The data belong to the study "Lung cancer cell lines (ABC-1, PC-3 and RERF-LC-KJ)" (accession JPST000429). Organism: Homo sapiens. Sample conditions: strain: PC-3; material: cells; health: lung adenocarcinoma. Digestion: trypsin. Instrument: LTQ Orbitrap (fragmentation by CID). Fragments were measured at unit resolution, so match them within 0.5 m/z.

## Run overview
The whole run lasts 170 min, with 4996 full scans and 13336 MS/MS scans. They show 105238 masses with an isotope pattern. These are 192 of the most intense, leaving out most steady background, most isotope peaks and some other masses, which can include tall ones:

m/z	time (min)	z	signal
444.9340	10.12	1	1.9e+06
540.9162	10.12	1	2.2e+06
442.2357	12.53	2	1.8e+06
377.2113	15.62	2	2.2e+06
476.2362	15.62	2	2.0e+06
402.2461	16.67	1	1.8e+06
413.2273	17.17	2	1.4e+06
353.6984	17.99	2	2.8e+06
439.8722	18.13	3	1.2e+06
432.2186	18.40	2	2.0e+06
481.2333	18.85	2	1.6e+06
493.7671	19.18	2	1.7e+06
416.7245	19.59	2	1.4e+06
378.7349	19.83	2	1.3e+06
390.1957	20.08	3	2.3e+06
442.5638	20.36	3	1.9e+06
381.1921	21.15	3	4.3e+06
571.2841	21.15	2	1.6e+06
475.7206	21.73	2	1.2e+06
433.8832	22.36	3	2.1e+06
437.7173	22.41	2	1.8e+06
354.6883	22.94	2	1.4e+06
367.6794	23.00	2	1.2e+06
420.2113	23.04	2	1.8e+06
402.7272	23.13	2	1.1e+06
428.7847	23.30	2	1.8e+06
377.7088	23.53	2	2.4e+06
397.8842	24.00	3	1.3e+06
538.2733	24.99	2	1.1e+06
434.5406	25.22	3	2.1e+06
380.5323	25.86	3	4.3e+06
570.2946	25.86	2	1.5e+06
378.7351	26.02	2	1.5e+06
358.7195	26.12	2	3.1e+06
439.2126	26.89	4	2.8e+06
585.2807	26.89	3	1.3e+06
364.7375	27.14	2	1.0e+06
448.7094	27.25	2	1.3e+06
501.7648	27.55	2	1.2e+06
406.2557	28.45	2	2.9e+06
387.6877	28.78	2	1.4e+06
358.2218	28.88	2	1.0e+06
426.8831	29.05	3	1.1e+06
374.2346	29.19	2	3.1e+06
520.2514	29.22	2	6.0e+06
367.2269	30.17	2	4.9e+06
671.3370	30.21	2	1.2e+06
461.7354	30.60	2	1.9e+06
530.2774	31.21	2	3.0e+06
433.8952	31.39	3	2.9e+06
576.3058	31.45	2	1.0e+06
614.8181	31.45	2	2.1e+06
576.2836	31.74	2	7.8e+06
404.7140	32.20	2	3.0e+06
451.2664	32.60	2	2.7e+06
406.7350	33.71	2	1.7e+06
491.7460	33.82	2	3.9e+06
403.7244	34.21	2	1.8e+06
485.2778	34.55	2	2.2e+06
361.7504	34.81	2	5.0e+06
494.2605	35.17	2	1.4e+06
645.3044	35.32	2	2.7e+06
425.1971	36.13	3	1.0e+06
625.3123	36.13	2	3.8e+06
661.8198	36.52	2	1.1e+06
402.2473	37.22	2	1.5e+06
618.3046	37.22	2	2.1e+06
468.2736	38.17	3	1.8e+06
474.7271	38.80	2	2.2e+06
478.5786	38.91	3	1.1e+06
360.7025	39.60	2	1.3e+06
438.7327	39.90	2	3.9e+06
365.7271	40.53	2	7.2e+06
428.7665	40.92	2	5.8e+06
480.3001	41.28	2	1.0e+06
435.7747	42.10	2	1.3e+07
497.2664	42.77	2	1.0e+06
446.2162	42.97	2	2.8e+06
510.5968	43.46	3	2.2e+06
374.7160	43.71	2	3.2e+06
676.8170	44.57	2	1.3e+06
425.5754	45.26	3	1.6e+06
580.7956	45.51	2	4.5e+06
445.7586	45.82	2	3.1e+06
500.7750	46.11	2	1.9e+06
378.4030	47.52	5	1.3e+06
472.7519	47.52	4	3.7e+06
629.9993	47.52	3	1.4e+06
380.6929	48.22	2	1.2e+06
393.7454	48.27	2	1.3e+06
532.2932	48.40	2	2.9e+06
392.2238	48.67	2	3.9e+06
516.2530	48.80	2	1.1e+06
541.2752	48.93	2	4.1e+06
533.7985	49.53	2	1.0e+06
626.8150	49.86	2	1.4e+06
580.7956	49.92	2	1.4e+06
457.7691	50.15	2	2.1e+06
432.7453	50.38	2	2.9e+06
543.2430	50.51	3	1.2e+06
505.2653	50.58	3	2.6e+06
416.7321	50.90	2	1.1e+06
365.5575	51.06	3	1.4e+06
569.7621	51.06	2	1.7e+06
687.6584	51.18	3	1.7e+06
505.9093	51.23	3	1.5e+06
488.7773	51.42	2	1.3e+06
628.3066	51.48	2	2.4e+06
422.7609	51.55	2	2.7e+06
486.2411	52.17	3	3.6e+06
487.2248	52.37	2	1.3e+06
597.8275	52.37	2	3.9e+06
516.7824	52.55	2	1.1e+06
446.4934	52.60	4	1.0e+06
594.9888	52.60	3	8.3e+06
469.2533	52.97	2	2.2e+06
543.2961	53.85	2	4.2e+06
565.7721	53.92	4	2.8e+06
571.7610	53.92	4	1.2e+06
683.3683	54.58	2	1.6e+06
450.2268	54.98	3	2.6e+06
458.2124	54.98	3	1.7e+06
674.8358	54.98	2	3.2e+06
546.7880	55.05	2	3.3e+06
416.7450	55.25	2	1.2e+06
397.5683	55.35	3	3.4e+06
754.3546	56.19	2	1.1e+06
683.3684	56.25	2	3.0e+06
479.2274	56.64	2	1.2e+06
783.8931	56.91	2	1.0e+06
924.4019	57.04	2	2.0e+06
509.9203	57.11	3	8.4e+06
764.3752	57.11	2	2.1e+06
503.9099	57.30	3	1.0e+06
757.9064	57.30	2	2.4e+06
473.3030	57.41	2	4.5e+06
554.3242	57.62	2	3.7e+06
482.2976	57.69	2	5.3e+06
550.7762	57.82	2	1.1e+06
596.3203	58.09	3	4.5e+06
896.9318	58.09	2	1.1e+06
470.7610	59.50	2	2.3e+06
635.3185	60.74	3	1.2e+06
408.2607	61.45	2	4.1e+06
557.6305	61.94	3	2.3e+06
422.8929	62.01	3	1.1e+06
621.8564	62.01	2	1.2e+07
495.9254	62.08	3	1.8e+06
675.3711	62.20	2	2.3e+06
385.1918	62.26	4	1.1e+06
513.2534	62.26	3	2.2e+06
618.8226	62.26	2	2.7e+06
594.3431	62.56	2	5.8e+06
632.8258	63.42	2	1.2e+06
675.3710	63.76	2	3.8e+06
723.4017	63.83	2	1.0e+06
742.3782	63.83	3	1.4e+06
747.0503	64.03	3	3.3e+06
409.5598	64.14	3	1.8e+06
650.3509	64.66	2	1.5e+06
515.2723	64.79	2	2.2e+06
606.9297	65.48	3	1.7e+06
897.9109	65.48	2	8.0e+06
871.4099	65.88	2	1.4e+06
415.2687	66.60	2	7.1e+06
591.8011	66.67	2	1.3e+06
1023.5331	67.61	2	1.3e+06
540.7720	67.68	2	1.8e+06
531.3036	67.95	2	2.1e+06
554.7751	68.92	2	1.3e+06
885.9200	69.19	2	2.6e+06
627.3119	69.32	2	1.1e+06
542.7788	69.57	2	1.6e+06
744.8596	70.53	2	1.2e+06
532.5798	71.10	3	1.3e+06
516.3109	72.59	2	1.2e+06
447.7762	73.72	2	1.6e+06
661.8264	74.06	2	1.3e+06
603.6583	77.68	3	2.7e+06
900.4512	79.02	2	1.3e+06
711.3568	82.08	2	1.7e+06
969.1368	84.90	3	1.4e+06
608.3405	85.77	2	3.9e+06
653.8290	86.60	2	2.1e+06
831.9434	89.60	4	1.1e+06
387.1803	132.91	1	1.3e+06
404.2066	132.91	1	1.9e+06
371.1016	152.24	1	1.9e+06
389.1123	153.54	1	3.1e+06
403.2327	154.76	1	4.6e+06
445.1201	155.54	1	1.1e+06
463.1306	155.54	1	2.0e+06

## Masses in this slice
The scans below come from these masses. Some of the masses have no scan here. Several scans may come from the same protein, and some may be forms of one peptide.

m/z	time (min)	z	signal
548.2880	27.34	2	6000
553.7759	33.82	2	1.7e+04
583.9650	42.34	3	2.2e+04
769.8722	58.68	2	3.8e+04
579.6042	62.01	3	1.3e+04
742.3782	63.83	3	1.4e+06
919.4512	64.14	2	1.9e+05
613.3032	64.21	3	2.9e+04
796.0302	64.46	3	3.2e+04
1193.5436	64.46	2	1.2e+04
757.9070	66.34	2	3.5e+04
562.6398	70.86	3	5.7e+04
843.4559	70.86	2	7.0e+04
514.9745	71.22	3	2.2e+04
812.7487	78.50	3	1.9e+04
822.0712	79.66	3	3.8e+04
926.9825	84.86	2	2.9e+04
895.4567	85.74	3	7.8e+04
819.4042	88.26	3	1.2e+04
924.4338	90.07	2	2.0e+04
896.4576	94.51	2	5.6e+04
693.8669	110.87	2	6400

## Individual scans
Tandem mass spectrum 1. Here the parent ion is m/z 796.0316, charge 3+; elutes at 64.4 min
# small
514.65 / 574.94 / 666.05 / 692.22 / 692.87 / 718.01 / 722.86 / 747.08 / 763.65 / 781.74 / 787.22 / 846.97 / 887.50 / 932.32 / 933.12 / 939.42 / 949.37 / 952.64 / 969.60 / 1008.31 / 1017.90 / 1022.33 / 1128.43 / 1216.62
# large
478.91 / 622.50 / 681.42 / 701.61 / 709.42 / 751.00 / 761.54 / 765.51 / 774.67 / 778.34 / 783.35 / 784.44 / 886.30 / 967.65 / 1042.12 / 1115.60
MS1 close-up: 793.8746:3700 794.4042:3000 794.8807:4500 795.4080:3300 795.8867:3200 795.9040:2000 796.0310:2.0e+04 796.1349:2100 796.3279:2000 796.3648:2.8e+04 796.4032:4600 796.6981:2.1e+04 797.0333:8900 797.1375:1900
Annotated peaks:
y6: 709.42
y8 +GW: 952.64
y9 +Y: 1115.60
y11^2 +SQ: 666.05
y12^2 +A: 701.61
y13^2 +V: 751.00
y18^2: 1022.33
b8: 886.30
b13^2: 718.01
b19^2: 1042.12
y17-18^2: 969.60
b9-18: 967.65
y5 or y10^2: 622.50
b8 isotope: 887.50
Best match: LTESPC[+71.0371]ALVASQYGWSGNM[+15.9949]ER
How sure: fairly confident
Other contenders: none in contention
Source protein: Endoplasmin (HSP90B1, P14625)

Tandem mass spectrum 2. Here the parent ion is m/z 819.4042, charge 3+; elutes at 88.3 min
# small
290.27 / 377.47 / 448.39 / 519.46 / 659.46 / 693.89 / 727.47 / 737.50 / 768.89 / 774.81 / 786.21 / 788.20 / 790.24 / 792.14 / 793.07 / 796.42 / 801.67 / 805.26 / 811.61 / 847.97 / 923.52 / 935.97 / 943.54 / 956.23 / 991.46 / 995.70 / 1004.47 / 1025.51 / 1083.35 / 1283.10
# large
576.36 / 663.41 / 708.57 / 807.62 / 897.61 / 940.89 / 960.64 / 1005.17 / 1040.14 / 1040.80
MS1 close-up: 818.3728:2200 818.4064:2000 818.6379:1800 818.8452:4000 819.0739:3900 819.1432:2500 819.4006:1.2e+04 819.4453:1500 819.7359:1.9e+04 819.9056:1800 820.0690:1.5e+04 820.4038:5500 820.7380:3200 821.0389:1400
Annotated peaks:
y2 +DR: 290.27
y3 +S: 377.47
y4 +A: 448.39
y5 +A: 519.46
y6 +G: 576.36
y7 +S: 663.41
y15^2: 786.21
b13^2: 659.46
b16^2 +VYD: 847.97
b17^2 +V: 897.61
b18^2 +S: 940.89
b20^2 +GA: 1005.17
b19-18^2: 960.64
b21^2 or y10: 1040.80
Best match: VASTEN[+0.9840]GIIFGNIVYDVSGAASDR
How sure: leaning
Other contenders: VASTENGIIFGN[+0.9840]IVYDVSGAASDR - doubtful
The doubt is over which residue is modified.
Source protein: Coatomer subunit beta (COPB1, P53618)

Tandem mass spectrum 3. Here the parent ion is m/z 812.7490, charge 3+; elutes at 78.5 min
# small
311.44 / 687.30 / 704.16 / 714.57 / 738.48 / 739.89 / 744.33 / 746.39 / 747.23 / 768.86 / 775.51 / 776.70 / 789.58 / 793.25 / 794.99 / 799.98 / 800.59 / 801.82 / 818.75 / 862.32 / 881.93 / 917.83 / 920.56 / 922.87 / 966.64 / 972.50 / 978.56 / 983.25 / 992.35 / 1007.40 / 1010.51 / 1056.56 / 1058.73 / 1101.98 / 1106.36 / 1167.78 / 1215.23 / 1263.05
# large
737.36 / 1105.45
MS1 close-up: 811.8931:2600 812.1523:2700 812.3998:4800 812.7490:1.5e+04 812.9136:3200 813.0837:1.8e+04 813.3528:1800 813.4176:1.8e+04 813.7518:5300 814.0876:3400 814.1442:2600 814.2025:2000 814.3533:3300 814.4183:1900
Annotated peaks:
y8: 978.56
y17^2: 1007.40
y18^2 +V: 1056.56
y19^2 +P: 1105.45
y19^3: 737.36
Best match: INPVC[+71.0371]PADLVIDHSIQVDFNR
How sure: tentative
Other contenders: none in contention
Source protein: Cytoplasmic aconitate hydratase (ACO1, P21399), if the peptide is right

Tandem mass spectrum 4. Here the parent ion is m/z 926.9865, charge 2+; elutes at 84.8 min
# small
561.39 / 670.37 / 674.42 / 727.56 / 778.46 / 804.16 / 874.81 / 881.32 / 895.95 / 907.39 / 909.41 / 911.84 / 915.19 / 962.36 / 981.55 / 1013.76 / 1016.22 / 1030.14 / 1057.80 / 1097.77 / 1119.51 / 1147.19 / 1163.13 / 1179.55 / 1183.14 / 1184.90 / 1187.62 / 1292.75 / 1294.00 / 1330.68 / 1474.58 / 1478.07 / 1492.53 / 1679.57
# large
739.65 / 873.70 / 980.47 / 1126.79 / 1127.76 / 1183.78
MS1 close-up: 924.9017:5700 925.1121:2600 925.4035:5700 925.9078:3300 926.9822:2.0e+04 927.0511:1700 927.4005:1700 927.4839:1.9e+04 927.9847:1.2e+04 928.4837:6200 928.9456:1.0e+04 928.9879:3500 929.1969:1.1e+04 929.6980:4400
Annotated peaks:
y5: 561.39
y6 +L: 674.42
y8 +AQ: 873.70
y11 +PGV: 1126.79
y12 +G: 1183.78
y13 +F: 1330.68
y14 +F: 1478.07
y14^2: 739.65
y15^2 +E: 804.16
b5: 670.37
b6 +G: 727.56
b8 +PG: 881.32
b9 +V: 980.47
b11 +AQ: 1179.55
b12 +L: 1292.75
b9-18: 962.36
y8 isotope: 874.81
b9 isotope: 981.55
y11 isotope: 1127.76
y12 isotope: 1184.90
Best match: FVEFFGPGVAQLSIADR
How sure: confident
Other contenders: none in contention
Source protein: Cytoplasmic aconitate hydratase (ACO1, P21399)

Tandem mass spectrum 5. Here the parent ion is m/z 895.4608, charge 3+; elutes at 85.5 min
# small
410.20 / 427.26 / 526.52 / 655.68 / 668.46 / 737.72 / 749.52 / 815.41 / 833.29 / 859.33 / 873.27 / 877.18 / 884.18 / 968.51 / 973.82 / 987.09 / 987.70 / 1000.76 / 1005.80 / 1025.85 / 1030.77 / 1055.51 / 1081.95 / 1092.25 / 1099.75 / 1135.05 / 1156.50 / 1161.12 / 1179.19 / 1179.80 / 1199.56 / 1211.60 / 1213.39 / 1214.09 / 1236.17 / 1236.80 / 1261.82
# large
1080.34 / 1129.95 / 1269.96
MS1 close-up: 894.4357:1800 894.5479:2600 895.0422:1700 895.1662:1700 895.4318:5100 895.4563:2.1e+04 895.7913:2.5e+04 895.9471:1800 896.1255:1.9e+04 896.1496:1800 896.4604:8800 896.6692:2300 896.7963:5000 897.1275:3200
Annotated peaks:
y8: 1005.80
y12^2: 737.72
y13^2 +R: 815.41
y14^2 +D: 873.27
y16^2 +DL: 987.09
y17^2 +W: 1080.34
y18^2 +V: 1129.95
y19^2 +V: 1179.19
y20^2 +N: 1236.17
b4: 427.26
b5 +V: 526.52
b9: 1055.51
b10 +R: 1211.60
b18^2: 1092.25
b19^2 +E: 1156.50
b20^2 +L: 1213.39
b21^2 +L: 1269.96
Best match: VNNVVWDLDRPLEEDC[+71.0371]TLELLK
How sure: fairly confident
Other contenders: none in contention
Source protein: Threonine--tRNA ligase 1, cytoplasmic (TARS1, P26639)

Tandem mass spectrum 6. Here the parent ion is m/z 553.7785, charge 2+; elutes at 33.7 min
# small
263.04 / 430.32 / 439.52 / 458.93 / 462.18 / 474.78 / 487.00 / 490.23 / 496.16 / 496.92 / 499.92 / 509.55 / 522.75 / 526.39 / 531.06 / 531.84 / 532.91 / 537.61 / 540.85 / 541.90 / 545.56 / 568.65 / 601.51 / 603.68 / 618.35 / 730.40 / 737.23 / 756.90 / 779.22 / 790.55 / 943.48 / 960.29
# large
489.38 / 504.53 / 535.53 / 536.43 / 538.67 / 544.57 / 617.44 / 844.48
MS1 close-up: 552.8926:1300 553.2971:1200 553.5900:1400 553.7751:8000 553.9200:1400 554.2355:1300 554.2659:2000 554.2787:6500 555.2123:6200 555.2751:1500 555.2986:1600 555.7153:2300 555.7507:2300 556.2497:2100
Annotated peaks:
y5: 489.38
y6 +Q: 617.44
y7 +I: 730.40
y8 +N: 844.48
b2 +FD: 263.04
b7: 790.55
b9-17: 943.48
a4: 462.18
p-18^2: 544.57
Best match: FDNIQGDAVK
How sure: confident
Other contenders: none in contention
Source protein: Trafficking protein particle complex subunit 12 (TRAPPC12, Q8WVT3)

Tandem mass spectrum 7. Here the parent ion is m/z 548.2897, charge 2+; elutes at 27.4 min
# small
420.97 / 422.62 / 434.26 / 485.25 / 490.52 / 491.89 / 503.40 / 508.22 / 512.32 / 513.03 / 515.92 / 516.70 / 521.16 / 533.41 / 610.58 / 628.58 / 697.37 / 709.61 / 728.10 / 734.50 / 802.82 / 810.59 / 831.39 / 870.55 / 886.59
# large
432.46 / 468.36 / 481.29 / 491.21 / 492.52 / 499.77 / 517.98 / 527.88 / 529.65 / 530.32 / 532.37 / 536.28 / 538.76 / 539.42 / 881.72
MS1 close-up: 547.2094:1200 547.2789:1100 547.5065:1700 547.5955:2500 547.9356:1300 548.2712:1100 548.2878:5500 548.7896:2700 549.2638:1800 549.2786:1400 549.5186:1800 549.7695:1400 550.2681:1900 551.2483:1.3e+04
Annotated peaks:
y4: 468.36
y7 +AAV: 709.61
y8 +T: 810.59
y9 +A: 881.72
b6: 529.65
b7 +V: 628.58
b9 +SS: 802.82
b7-18: 610.58
p-18^2: 539.42
Best match: TLATAAVSSM[+15.9949]K
How sure: confident
Other contenders: none in contention
Source protein: Gamma-adducin (ADD3, Q9UEY8)

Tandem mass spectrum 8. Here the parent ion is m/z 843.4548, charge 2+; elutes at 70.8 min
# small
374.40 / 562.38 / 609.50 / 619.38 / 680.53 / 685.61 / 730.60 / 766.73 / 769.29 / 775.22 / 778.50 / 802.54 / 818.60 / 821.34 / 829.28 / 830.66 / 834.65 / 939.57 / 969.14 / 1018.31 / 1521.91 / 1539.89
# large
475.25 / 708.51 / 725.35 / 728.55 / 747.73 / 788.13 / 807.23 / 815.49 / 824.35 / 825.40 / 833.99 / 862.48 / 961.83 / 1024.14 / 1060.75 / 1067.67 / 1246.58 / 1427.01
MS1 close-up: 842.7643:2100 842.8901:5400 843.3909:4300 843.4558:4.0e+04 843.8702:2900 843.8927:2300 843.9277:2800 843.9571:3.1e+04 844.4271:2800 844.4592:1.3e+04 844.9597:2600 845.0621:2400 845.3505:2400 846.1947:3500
Annotated peaks:
y3 +NLK: 374.40
y4 +T: 475.25
y5 +S: 562.38
y6 +G: 619.38
y7 +Q: 747.73
y8 +D: 862.48
y9 +V: 961.83
y10 +V: 1060.75
y12 +GE: 1246.58
y13^2 +I: 680.53
b7: 725.35
b8 +V: 824.35
b9 +D: 939.57
b10 +Q: 1067.67
b14: 1427.01
b15 +L: 1539.89
b6-17: 609.50
b7-17: 708.51
b15-18: 1521.91
p-18^2: 833.99
Best match: VNIIGEVVDQGSTNLK
How sure: confident
Other contenders: none in contention
Source protein: Gamma-adducin (ADD3, Q9UEY8)

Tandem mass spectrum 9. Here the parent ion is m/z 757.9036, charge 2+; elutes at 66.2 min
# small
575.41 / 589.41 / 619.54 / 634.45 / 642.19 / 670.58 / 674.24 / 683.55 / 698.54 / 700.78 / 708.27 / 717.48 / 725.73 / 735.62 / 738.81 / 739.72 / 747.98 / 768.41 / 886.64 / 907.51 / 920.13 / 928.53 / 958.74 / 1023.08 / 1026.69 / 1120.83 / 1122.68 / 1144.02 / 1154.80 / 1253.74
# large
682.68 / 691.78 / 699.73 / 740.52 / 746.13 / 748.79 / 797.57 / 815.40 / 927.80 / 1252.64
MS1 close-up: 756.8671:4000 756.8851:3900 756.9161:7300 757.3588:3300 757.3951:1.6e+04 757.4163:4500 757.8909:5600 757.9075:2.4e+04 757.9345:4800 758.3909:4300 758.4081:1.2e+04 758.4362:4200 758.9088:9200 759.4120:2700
Annotated peaks: -
Best match: none found

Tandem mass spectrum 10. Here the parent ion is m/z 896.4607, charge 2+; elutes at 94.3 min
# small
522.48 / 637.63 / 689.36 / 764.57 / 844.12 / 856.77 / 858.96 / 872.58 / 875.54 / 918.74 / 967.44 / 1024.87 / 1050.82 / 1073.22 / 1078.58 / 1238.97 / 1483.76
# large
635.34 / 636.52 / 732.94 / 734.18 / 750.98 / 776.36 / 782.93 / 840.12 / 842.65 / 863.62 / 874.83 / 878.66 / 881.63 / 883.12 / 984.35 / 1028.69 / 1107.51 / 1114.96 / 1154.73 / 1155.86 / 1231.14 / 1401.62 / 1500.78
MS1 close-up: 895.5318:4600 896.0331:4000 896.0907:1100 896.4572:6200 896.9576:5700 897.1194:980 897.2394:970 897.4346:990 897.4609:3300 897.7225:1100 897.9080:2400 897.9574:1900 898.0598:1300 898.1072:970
Annotated peaks:
y6: 764.57
y12: 1500.78
b7: 881.63
b8 +F: 1028.69
b10 +PI: 1238.97
b11 +Y: 1401.62
b12^2 +V: 750.98
b13^2 +W: 844.12
b5-18: 636.52
b7-18: 863.62
b9-18: 1107.51
b12-17 or y12-17: 1483.76
b5-18 isotope: 637.63
Best match: KYSQFINFPIYVWS
How sure: tentative
Other contenders: none in contention
Source protein: Endoplasmin (HSP90B1, P14625), if the peptide is right

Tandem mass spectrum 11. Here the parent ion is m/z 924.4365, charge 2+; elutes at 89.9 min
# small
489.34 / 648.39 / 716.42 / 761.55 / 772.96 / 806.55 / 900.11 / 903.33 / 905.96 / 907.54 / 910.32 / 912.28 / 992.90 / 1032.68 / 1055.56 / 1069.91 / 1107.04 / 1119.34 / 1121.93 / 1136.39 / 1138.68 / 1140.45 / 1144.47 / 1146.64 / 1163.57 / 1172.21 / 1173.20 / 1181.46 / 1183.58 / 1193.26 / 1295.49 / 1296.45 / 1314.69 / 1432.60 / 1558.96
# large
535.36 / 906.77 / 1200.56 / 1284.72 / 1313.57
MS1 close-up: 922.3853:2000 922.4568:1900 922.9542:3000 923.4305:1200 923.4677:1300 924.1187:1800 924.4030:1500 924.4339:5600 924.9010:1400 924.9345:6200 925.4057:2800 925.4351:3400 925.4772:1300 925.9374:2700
Annotated peaks:
y4: 535.36
y5 +I: 648.39
y6 +I: 761.55
y10: 1284.72
y11^2 +F: 716.42
y12^2 +I: 772.96
b10: 1200.56
b11 +I: 1313.57
b13 +C[+71.0371]A: 1558.96
b10-17: 1183.58
b11 isotope: 1314.69
Best match: TSDIFFDNFIIC[+71.0371]ADR
How sure: fairly confident
Other contenders: none in contention
Source protein: Calnexin (CANX, P27824)

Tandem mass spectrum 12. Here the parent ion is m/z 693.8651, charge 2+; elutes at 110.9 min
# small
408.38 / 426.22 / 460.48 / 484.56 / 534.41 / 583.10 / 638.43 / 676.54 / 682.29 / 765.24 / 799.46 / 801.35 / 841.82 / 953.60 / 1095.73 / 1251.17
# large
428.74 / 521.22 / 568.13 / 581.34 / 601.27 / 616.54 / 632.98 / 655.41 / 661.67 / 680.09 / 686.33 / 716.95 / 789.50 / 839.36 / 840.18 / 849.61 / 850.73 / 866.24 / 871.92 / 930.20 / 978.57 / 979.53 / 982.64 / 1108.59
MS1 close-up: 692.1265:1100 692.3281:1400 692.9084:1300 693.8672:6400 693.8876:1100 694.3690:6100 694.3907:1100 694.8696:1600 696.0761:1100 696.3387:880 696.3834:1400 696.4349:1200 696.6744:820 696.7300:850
Annotated peaks:
y3 +EFI: 408.38
y4 +I: 521.22
y8: 982.64
y9 +I: 1095.73
b5: 568.13
b6 +N: 682.29
b8 +AL: 866.24
b9 +I: 979.53
b10 +E: 1108.59
y7-18: 801.35
Best match: GAYIYNALIEFI
How sure: fairly confident
Other contenders: none in contention
Source protein: Threonine--tRNA ligase 1, cytoplasmic (TARS1, P26639)

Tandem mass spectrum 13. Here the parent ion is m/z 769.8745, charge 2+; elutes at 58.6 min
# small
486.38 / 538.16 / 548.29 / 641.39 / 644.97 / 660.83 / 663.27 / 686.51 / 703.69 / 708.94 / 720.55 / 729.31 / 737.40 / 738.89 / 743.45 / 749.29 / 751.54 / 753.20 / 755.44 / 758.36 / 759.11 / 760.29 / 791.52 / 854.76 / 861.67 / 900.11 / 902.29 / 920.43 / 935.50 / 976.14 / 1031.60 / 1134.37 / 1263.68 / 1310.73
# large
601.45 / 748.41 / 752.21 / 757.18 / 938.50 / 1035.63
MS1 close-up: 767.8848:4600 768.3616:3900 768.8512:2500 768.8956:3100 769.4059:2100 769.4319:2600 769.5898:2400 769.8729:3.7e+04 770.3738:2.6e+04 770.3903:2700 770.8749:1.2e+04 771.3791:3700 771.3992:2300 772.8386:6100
Annotated peaks:
y5: 601.45
y6 +F: 748.41
y7 +L: 861.67
y12^2: 720.55
b7: 791.52
b8 +F: 938.50
b11 +PVE: 1263.68
b8-18: 920.43
y8 or b9: 1035.63
y6 isotope: 749.29
Best match: VDSTTC[+71.0371]LFPVEEK
How sure: fairly confident
Other contenders: none in contention
Source protein: Glutamine--fructose-6-phosphate aminotransferase [isomerizing] 1 (GFPT1, Q06210)

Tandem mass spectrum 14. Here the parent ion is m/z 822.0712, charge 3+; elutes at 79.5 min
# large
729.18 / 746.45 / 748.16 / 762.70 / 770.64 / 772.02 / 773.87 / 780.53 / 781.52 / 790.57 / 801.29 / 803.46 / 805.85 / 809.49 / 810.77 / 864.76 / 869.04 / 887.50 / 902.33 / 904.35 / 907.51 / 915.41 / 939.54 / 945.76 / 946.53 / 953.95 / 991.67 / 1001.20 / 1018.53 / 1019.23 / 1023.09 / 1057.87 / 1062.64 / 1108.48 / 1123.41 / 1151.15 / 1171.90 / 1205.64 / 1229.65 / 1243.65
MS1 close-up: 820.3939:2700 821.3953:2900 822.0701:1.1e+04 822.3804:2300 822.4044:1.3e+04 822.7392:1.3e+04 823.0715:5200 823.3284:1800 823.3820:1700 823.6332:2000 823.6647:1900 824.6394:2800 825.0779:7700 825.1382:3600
Annotated peaks: -
Best match: not identified

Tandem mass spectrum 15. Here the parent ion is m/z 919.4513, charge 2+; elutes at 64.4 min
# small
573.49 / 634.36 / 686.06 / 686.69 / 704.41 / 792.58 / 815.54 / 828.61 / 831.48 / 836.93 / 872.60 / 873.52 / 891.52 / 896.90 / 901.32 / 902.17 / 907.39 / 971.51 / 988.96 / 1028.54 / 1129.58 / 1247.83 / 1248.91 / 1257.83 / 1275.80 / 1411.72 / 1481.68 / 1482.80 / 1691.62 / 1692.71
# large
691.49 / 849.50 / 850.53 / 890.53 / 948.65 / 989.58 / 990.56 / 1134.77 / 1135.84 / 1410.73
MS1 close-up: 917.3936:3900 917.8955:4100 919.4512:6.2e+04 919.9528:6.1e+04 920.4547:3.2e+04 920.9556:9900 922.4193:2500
Annotated peaks:
y6: 634.36
y7 +G: 691.49
y8 +T: 792.58
y9 +G: 849.50
y10 +V: 948.65
y11 +W: 1134.77
y12 +L: 1247.83
y13 +Y: 1410.73
y14 +A: 1481.68
b7: 704.41
b8 +W: 890.53
b9 +V: 989.58
b13: 1275.80
y9-18: 831.48
b6-18: 573.49
b8-18: 872.60
b9-18: 971.51
b10-18: 1028.54
b11-18: 1129.58
b13-18: 1257.83
y9 isotope: 850.53
b8-18 isotope: 873.52
b8 isotope: 891.52
b9 isotope: 990.56
y11 isotope: 1135.84
y12 isotope: 1248.91
y13 isotope: 1411.72
y14 isotope: 1482.80
Best match: TPSAAYLWVGTGASEAEK
How sure: confident
Other contenders: none in contention
Source protein: Gelsolin (GSN, P06396)

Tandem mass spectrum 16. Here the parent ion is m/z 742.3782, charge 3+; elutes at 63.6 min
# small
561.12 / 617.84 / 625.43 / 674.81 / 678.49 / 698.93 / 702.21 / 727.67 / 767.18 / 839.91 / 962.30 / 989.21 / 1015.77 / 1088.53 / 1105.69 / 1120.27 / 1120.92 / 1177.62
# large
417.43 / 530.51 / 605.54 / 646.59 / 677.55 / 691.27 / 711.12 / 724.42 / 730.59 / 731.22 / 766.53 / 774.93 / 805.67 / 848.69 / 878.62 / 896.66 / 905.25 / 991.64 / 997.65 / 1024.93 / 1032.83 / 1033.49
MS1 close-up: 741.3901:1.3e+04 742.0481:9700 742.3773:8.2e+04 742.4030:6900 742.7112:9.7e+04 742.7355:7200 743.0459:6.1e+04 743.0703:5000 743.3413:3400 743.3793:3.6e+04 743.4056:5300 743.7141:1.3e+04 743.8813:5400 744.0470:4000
Annotated peaks: -
Best match: unidentified

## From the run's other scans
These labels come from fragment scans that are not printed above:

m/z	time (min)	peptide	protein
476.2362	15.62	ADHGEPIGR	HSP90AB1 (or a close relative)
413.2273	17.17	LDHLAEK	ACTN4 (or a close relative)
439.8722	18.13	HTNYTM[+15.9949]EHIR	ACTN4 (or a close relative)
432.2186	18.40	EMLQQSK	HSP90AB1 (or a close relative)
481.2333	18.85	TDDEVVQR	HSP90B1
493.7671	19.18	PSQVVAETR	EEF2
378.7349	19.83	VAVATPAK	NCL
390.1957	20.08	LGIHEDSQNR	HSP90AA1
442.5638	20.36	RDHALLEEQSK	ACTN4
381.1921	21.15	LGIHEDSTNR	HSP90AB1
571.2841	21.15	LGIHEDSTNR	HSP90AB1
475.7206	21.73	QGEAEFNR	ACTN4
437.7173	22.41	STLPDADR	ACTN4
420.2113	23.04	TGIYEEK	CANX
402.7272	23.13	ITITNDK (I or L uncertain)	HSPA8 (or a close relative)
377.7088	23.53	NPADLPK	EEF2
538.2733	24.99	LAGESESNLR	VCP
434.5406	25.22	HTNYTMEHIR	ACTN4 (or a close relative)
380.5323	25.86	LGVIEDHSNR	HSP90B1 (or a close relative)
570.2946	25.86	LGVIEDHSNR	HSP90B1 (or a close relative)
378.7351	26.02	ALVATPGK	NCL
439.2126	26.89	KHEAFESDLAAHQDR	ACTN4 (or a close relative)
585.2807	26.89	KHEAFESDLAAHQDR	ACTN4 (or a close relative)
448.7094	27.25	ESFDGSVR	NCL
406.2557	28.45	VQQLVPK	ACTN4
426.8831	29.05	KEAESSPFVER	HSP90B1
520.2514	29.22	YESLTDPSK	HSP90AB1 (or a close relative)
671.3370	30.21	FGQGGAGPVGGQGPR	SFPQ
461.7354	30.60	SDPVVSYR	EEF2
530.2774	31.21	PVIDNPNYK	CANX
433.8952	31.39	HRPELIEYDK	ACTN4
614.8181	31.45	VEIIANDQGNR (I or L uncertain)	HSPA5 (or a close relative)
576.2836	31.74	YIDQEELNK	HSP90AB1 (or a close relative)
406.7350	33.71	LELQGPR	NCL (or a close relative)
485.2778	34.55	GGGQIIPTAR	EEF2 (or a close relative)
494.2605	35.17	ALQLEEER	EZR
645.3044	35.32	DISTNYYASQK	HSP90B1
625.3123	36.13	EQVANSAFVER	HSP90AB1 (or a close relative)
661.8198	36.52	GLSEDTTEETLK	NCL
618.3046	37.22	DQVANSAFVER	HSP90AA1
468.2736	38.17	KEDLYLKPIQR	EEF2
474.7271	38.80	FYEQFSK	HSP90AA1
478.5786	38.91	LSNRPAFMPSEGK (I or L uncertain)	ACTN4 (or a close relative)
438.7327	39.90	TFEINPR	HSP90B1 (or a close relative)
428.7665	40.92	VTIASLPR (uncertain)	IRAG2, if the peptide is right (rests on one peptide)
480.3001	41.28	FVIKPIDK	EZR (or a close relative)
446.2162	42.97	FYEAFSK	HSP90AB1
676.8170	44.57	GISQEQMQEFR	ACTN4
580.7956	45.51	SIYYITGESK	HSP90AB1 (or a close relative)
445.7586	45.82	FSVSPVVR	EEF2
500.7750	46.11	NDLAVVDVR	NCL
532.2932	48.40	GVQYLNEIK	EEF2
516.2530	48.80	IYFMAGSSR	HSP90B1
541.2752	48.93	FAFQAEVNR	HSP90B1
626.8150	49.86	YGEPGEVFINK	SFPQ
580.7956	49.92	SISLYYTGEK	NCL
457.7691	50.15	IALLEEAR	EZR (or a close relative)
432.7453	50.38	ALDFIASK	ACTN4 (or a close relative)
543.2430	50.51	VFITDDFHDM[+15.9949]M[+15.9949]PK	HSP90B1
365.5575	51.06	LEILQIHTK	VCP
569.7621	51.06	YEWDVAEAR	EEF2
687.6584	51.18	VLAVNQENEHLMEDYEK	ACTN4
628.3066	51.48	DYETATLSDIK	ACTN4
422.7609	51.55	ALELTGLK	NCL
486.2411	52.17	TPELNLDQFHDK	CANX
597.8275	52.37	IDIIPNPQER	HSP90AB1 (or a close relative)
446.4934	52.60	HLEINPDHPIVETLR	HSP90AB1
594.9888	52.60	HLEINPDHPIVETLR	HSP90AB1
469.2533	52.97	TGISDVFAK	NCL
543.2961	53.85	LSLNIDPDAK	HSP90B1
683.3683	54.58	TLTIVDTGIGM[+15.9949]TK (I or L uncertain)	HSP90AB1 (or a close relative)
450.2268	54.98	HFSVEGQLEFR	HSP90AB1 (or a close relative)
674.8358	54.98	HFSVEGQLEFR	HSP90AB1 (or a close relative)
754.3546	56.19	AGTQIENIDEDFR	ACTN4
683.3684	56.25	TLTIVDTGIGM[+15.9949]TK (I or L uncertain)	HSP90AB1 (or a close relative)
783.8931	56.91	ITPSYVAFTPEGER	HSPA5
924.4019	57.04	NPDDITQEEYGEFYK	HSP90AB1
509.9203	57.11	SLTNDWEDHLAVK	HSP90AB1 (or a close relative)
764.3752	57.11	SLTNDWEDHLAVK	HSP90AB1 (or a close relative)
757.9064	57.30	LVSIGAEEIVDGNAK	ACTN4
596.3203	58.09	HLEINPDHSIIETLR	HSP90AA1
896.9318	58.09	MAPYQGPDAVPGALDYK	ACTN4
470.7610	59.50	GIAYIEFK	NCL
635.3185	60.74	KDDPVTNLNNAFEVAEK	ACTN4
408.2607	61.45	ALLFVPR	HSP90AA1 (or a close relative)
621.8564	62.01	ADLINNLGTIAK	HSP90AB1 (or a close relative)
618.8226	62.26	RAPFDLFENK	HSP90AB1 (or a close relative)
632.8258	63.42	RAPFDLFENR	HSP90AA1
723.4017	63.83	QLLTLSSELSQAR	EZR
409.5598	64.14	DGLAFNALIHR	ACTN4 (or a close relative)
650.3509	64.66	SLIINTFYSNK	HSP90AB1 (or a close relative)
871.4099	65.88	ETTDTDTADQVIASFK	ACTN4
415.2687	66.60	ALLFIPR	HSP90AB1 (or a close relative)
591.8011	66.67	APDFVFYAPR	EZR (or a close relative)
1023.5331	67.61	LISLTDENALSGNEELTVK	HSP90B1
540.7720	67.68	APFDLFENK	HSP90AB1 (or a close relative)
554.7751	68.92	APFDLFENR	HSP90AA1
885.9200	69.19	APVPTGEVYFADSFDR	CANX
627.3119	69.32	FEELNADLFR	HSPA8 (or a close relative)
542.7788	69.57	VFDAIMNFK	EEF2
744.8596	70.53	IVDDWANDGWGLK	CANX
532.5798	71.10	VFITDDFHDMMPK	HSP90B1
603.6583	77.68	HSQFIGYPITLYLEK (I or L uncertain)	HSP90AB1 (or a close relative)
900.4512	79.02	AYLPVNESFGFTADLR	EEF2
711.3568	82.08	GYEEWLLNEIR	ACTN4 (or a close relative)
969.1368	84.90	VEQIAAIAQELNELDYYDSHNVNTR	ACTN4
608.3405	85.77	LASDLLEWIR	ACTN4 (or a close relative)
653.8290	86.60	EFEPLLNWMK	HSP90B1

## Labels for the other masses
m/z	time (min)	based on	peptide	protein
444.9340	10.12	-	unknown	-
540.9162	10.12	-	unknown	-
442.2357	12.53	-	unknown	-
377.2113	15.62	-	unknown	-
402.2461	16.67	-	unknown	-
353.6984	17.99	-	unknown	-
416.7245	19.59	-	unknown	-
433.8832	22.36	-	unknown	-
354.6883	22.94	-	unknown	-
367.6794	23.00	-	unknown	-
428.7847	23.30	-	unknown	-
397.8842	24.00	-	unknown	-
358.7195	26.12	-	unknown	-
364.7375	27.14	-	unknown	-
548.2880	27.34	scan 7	TLATAAVSSM[+15.9949]K	ADD3
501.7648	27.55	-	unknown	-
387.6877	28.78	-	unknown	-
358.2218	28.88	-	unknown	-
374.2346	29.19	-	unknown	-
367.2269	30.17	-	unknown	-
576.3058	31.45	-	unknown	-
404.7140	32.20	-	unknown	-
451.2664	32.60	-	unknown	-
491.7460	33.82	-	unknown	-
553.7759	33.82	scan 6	FDNIQGDAVK	TRAPPC12
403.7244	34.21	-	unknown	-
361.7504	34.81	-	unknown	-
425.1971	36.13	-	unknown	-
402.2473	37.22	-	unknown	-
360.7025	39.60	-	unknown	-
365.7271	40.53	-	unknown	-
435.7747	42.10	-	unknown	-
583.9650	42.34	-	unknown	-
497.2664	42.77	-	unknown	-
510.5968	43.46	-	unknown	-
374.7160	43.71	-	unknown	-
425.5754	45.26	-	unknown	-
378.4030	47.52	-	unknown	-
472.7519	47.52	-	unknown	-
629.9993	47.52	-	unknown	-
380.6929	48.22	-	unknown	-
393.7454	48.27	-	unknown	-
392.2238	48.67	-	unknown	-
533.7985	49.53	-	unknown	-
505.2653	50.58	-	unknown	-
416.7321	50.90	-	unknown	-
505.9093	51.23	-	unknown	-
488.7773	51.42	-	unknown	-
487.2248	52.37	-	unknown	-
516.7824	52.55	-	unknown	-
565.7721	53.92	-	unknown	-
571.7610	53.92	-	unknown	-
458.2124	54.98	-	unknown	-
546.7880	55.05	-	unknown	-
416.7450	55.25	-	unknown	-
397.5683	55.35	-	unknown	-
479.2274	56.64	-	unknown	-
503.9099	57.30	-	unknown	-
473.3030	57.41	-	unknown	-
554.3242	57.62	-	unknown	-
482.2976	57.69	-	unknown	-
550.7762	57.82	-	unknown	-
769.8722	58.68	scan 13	VDSTTC[+71.0371]LFPVEEK	GFPT1
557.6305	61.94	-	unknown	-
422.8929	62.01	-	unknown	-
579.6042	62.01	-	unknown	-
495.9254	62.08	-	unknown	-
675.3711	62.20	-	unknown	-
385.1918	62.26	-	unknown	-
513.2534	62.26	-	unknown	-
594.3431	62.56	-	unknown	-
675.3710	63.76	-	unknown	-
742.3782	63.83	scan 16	unknown	-
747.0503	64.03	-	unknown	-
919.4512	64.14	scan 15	TPSAAYLWVGTGASEAEK	GSN
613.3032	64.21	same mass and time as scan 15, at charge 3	TPSAAYLWVGTGASEAEK	GSN
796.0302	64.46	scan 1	LTESPC[+71.0371]ALVASQYGWSGNM[+15.9949]ER	HSP90B1
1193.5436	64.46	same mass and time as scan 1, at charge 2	LTESPC[+71.0371]ALVASQYGWSGNM[+15.9949]ER	HSP90B1
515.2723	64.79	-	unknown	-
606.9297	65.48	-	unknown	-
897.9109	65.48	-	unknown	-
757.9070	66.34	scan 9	unknown	-
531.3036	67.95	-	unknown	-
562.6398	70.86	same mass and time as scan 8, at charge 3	VNIIGEVVDQGSTNLK	ADD3
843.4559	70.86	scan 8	VNIIGEVVDQGSTNLK	ADD3
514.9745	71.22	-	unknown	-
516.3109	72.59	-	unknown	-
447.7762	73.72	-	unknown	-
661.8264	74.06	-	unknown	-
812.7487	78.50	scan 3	INPVC[+71.0371]PADLVIDHSIQVDFNR (uncertain)	ACO1, if the peptide is right
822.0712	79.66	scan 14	unknown	-
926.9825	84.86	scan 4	FVEFFGPGVAQLSIADR	ACO1
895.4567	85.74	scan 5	VNNVVWDLDRPLEEDC[+71.0371]TLELLK	TARS1
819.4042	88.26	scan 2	VASTEN[+0.9840]GIIFGNIVYDVSGAASDR (site uncertain)	COPB1
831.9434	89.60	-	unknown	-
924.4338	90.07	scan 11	TSDIFFDNFIIC[+71.0371]ADR	CANX
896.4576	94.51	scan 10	KYSQFINFPIYVWS (only a guess)	HSP90B1, if the peptide is right
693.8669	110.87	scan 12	GAYIYNALIEFI	TARS1
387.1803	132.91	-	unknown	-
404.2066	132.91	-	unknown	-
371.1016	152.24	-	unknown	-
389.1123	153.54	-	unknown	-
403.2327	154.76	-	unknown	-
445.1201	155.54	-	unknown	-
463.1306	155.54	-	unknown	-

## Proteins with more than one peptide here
- Scans 5 and 12: 2 peptides of Threonine--tRNA ligase 1, cytoplasmic (TARS1, P26639). These scans cover residues 122-143 and 349-360 of its 723 residues.
- Scans 7 and 8: 2 peptides of Gamma-adducin (ADD3, Q9UEY8). These scans cover residues 192-207 and 234-244 of its 706 residues.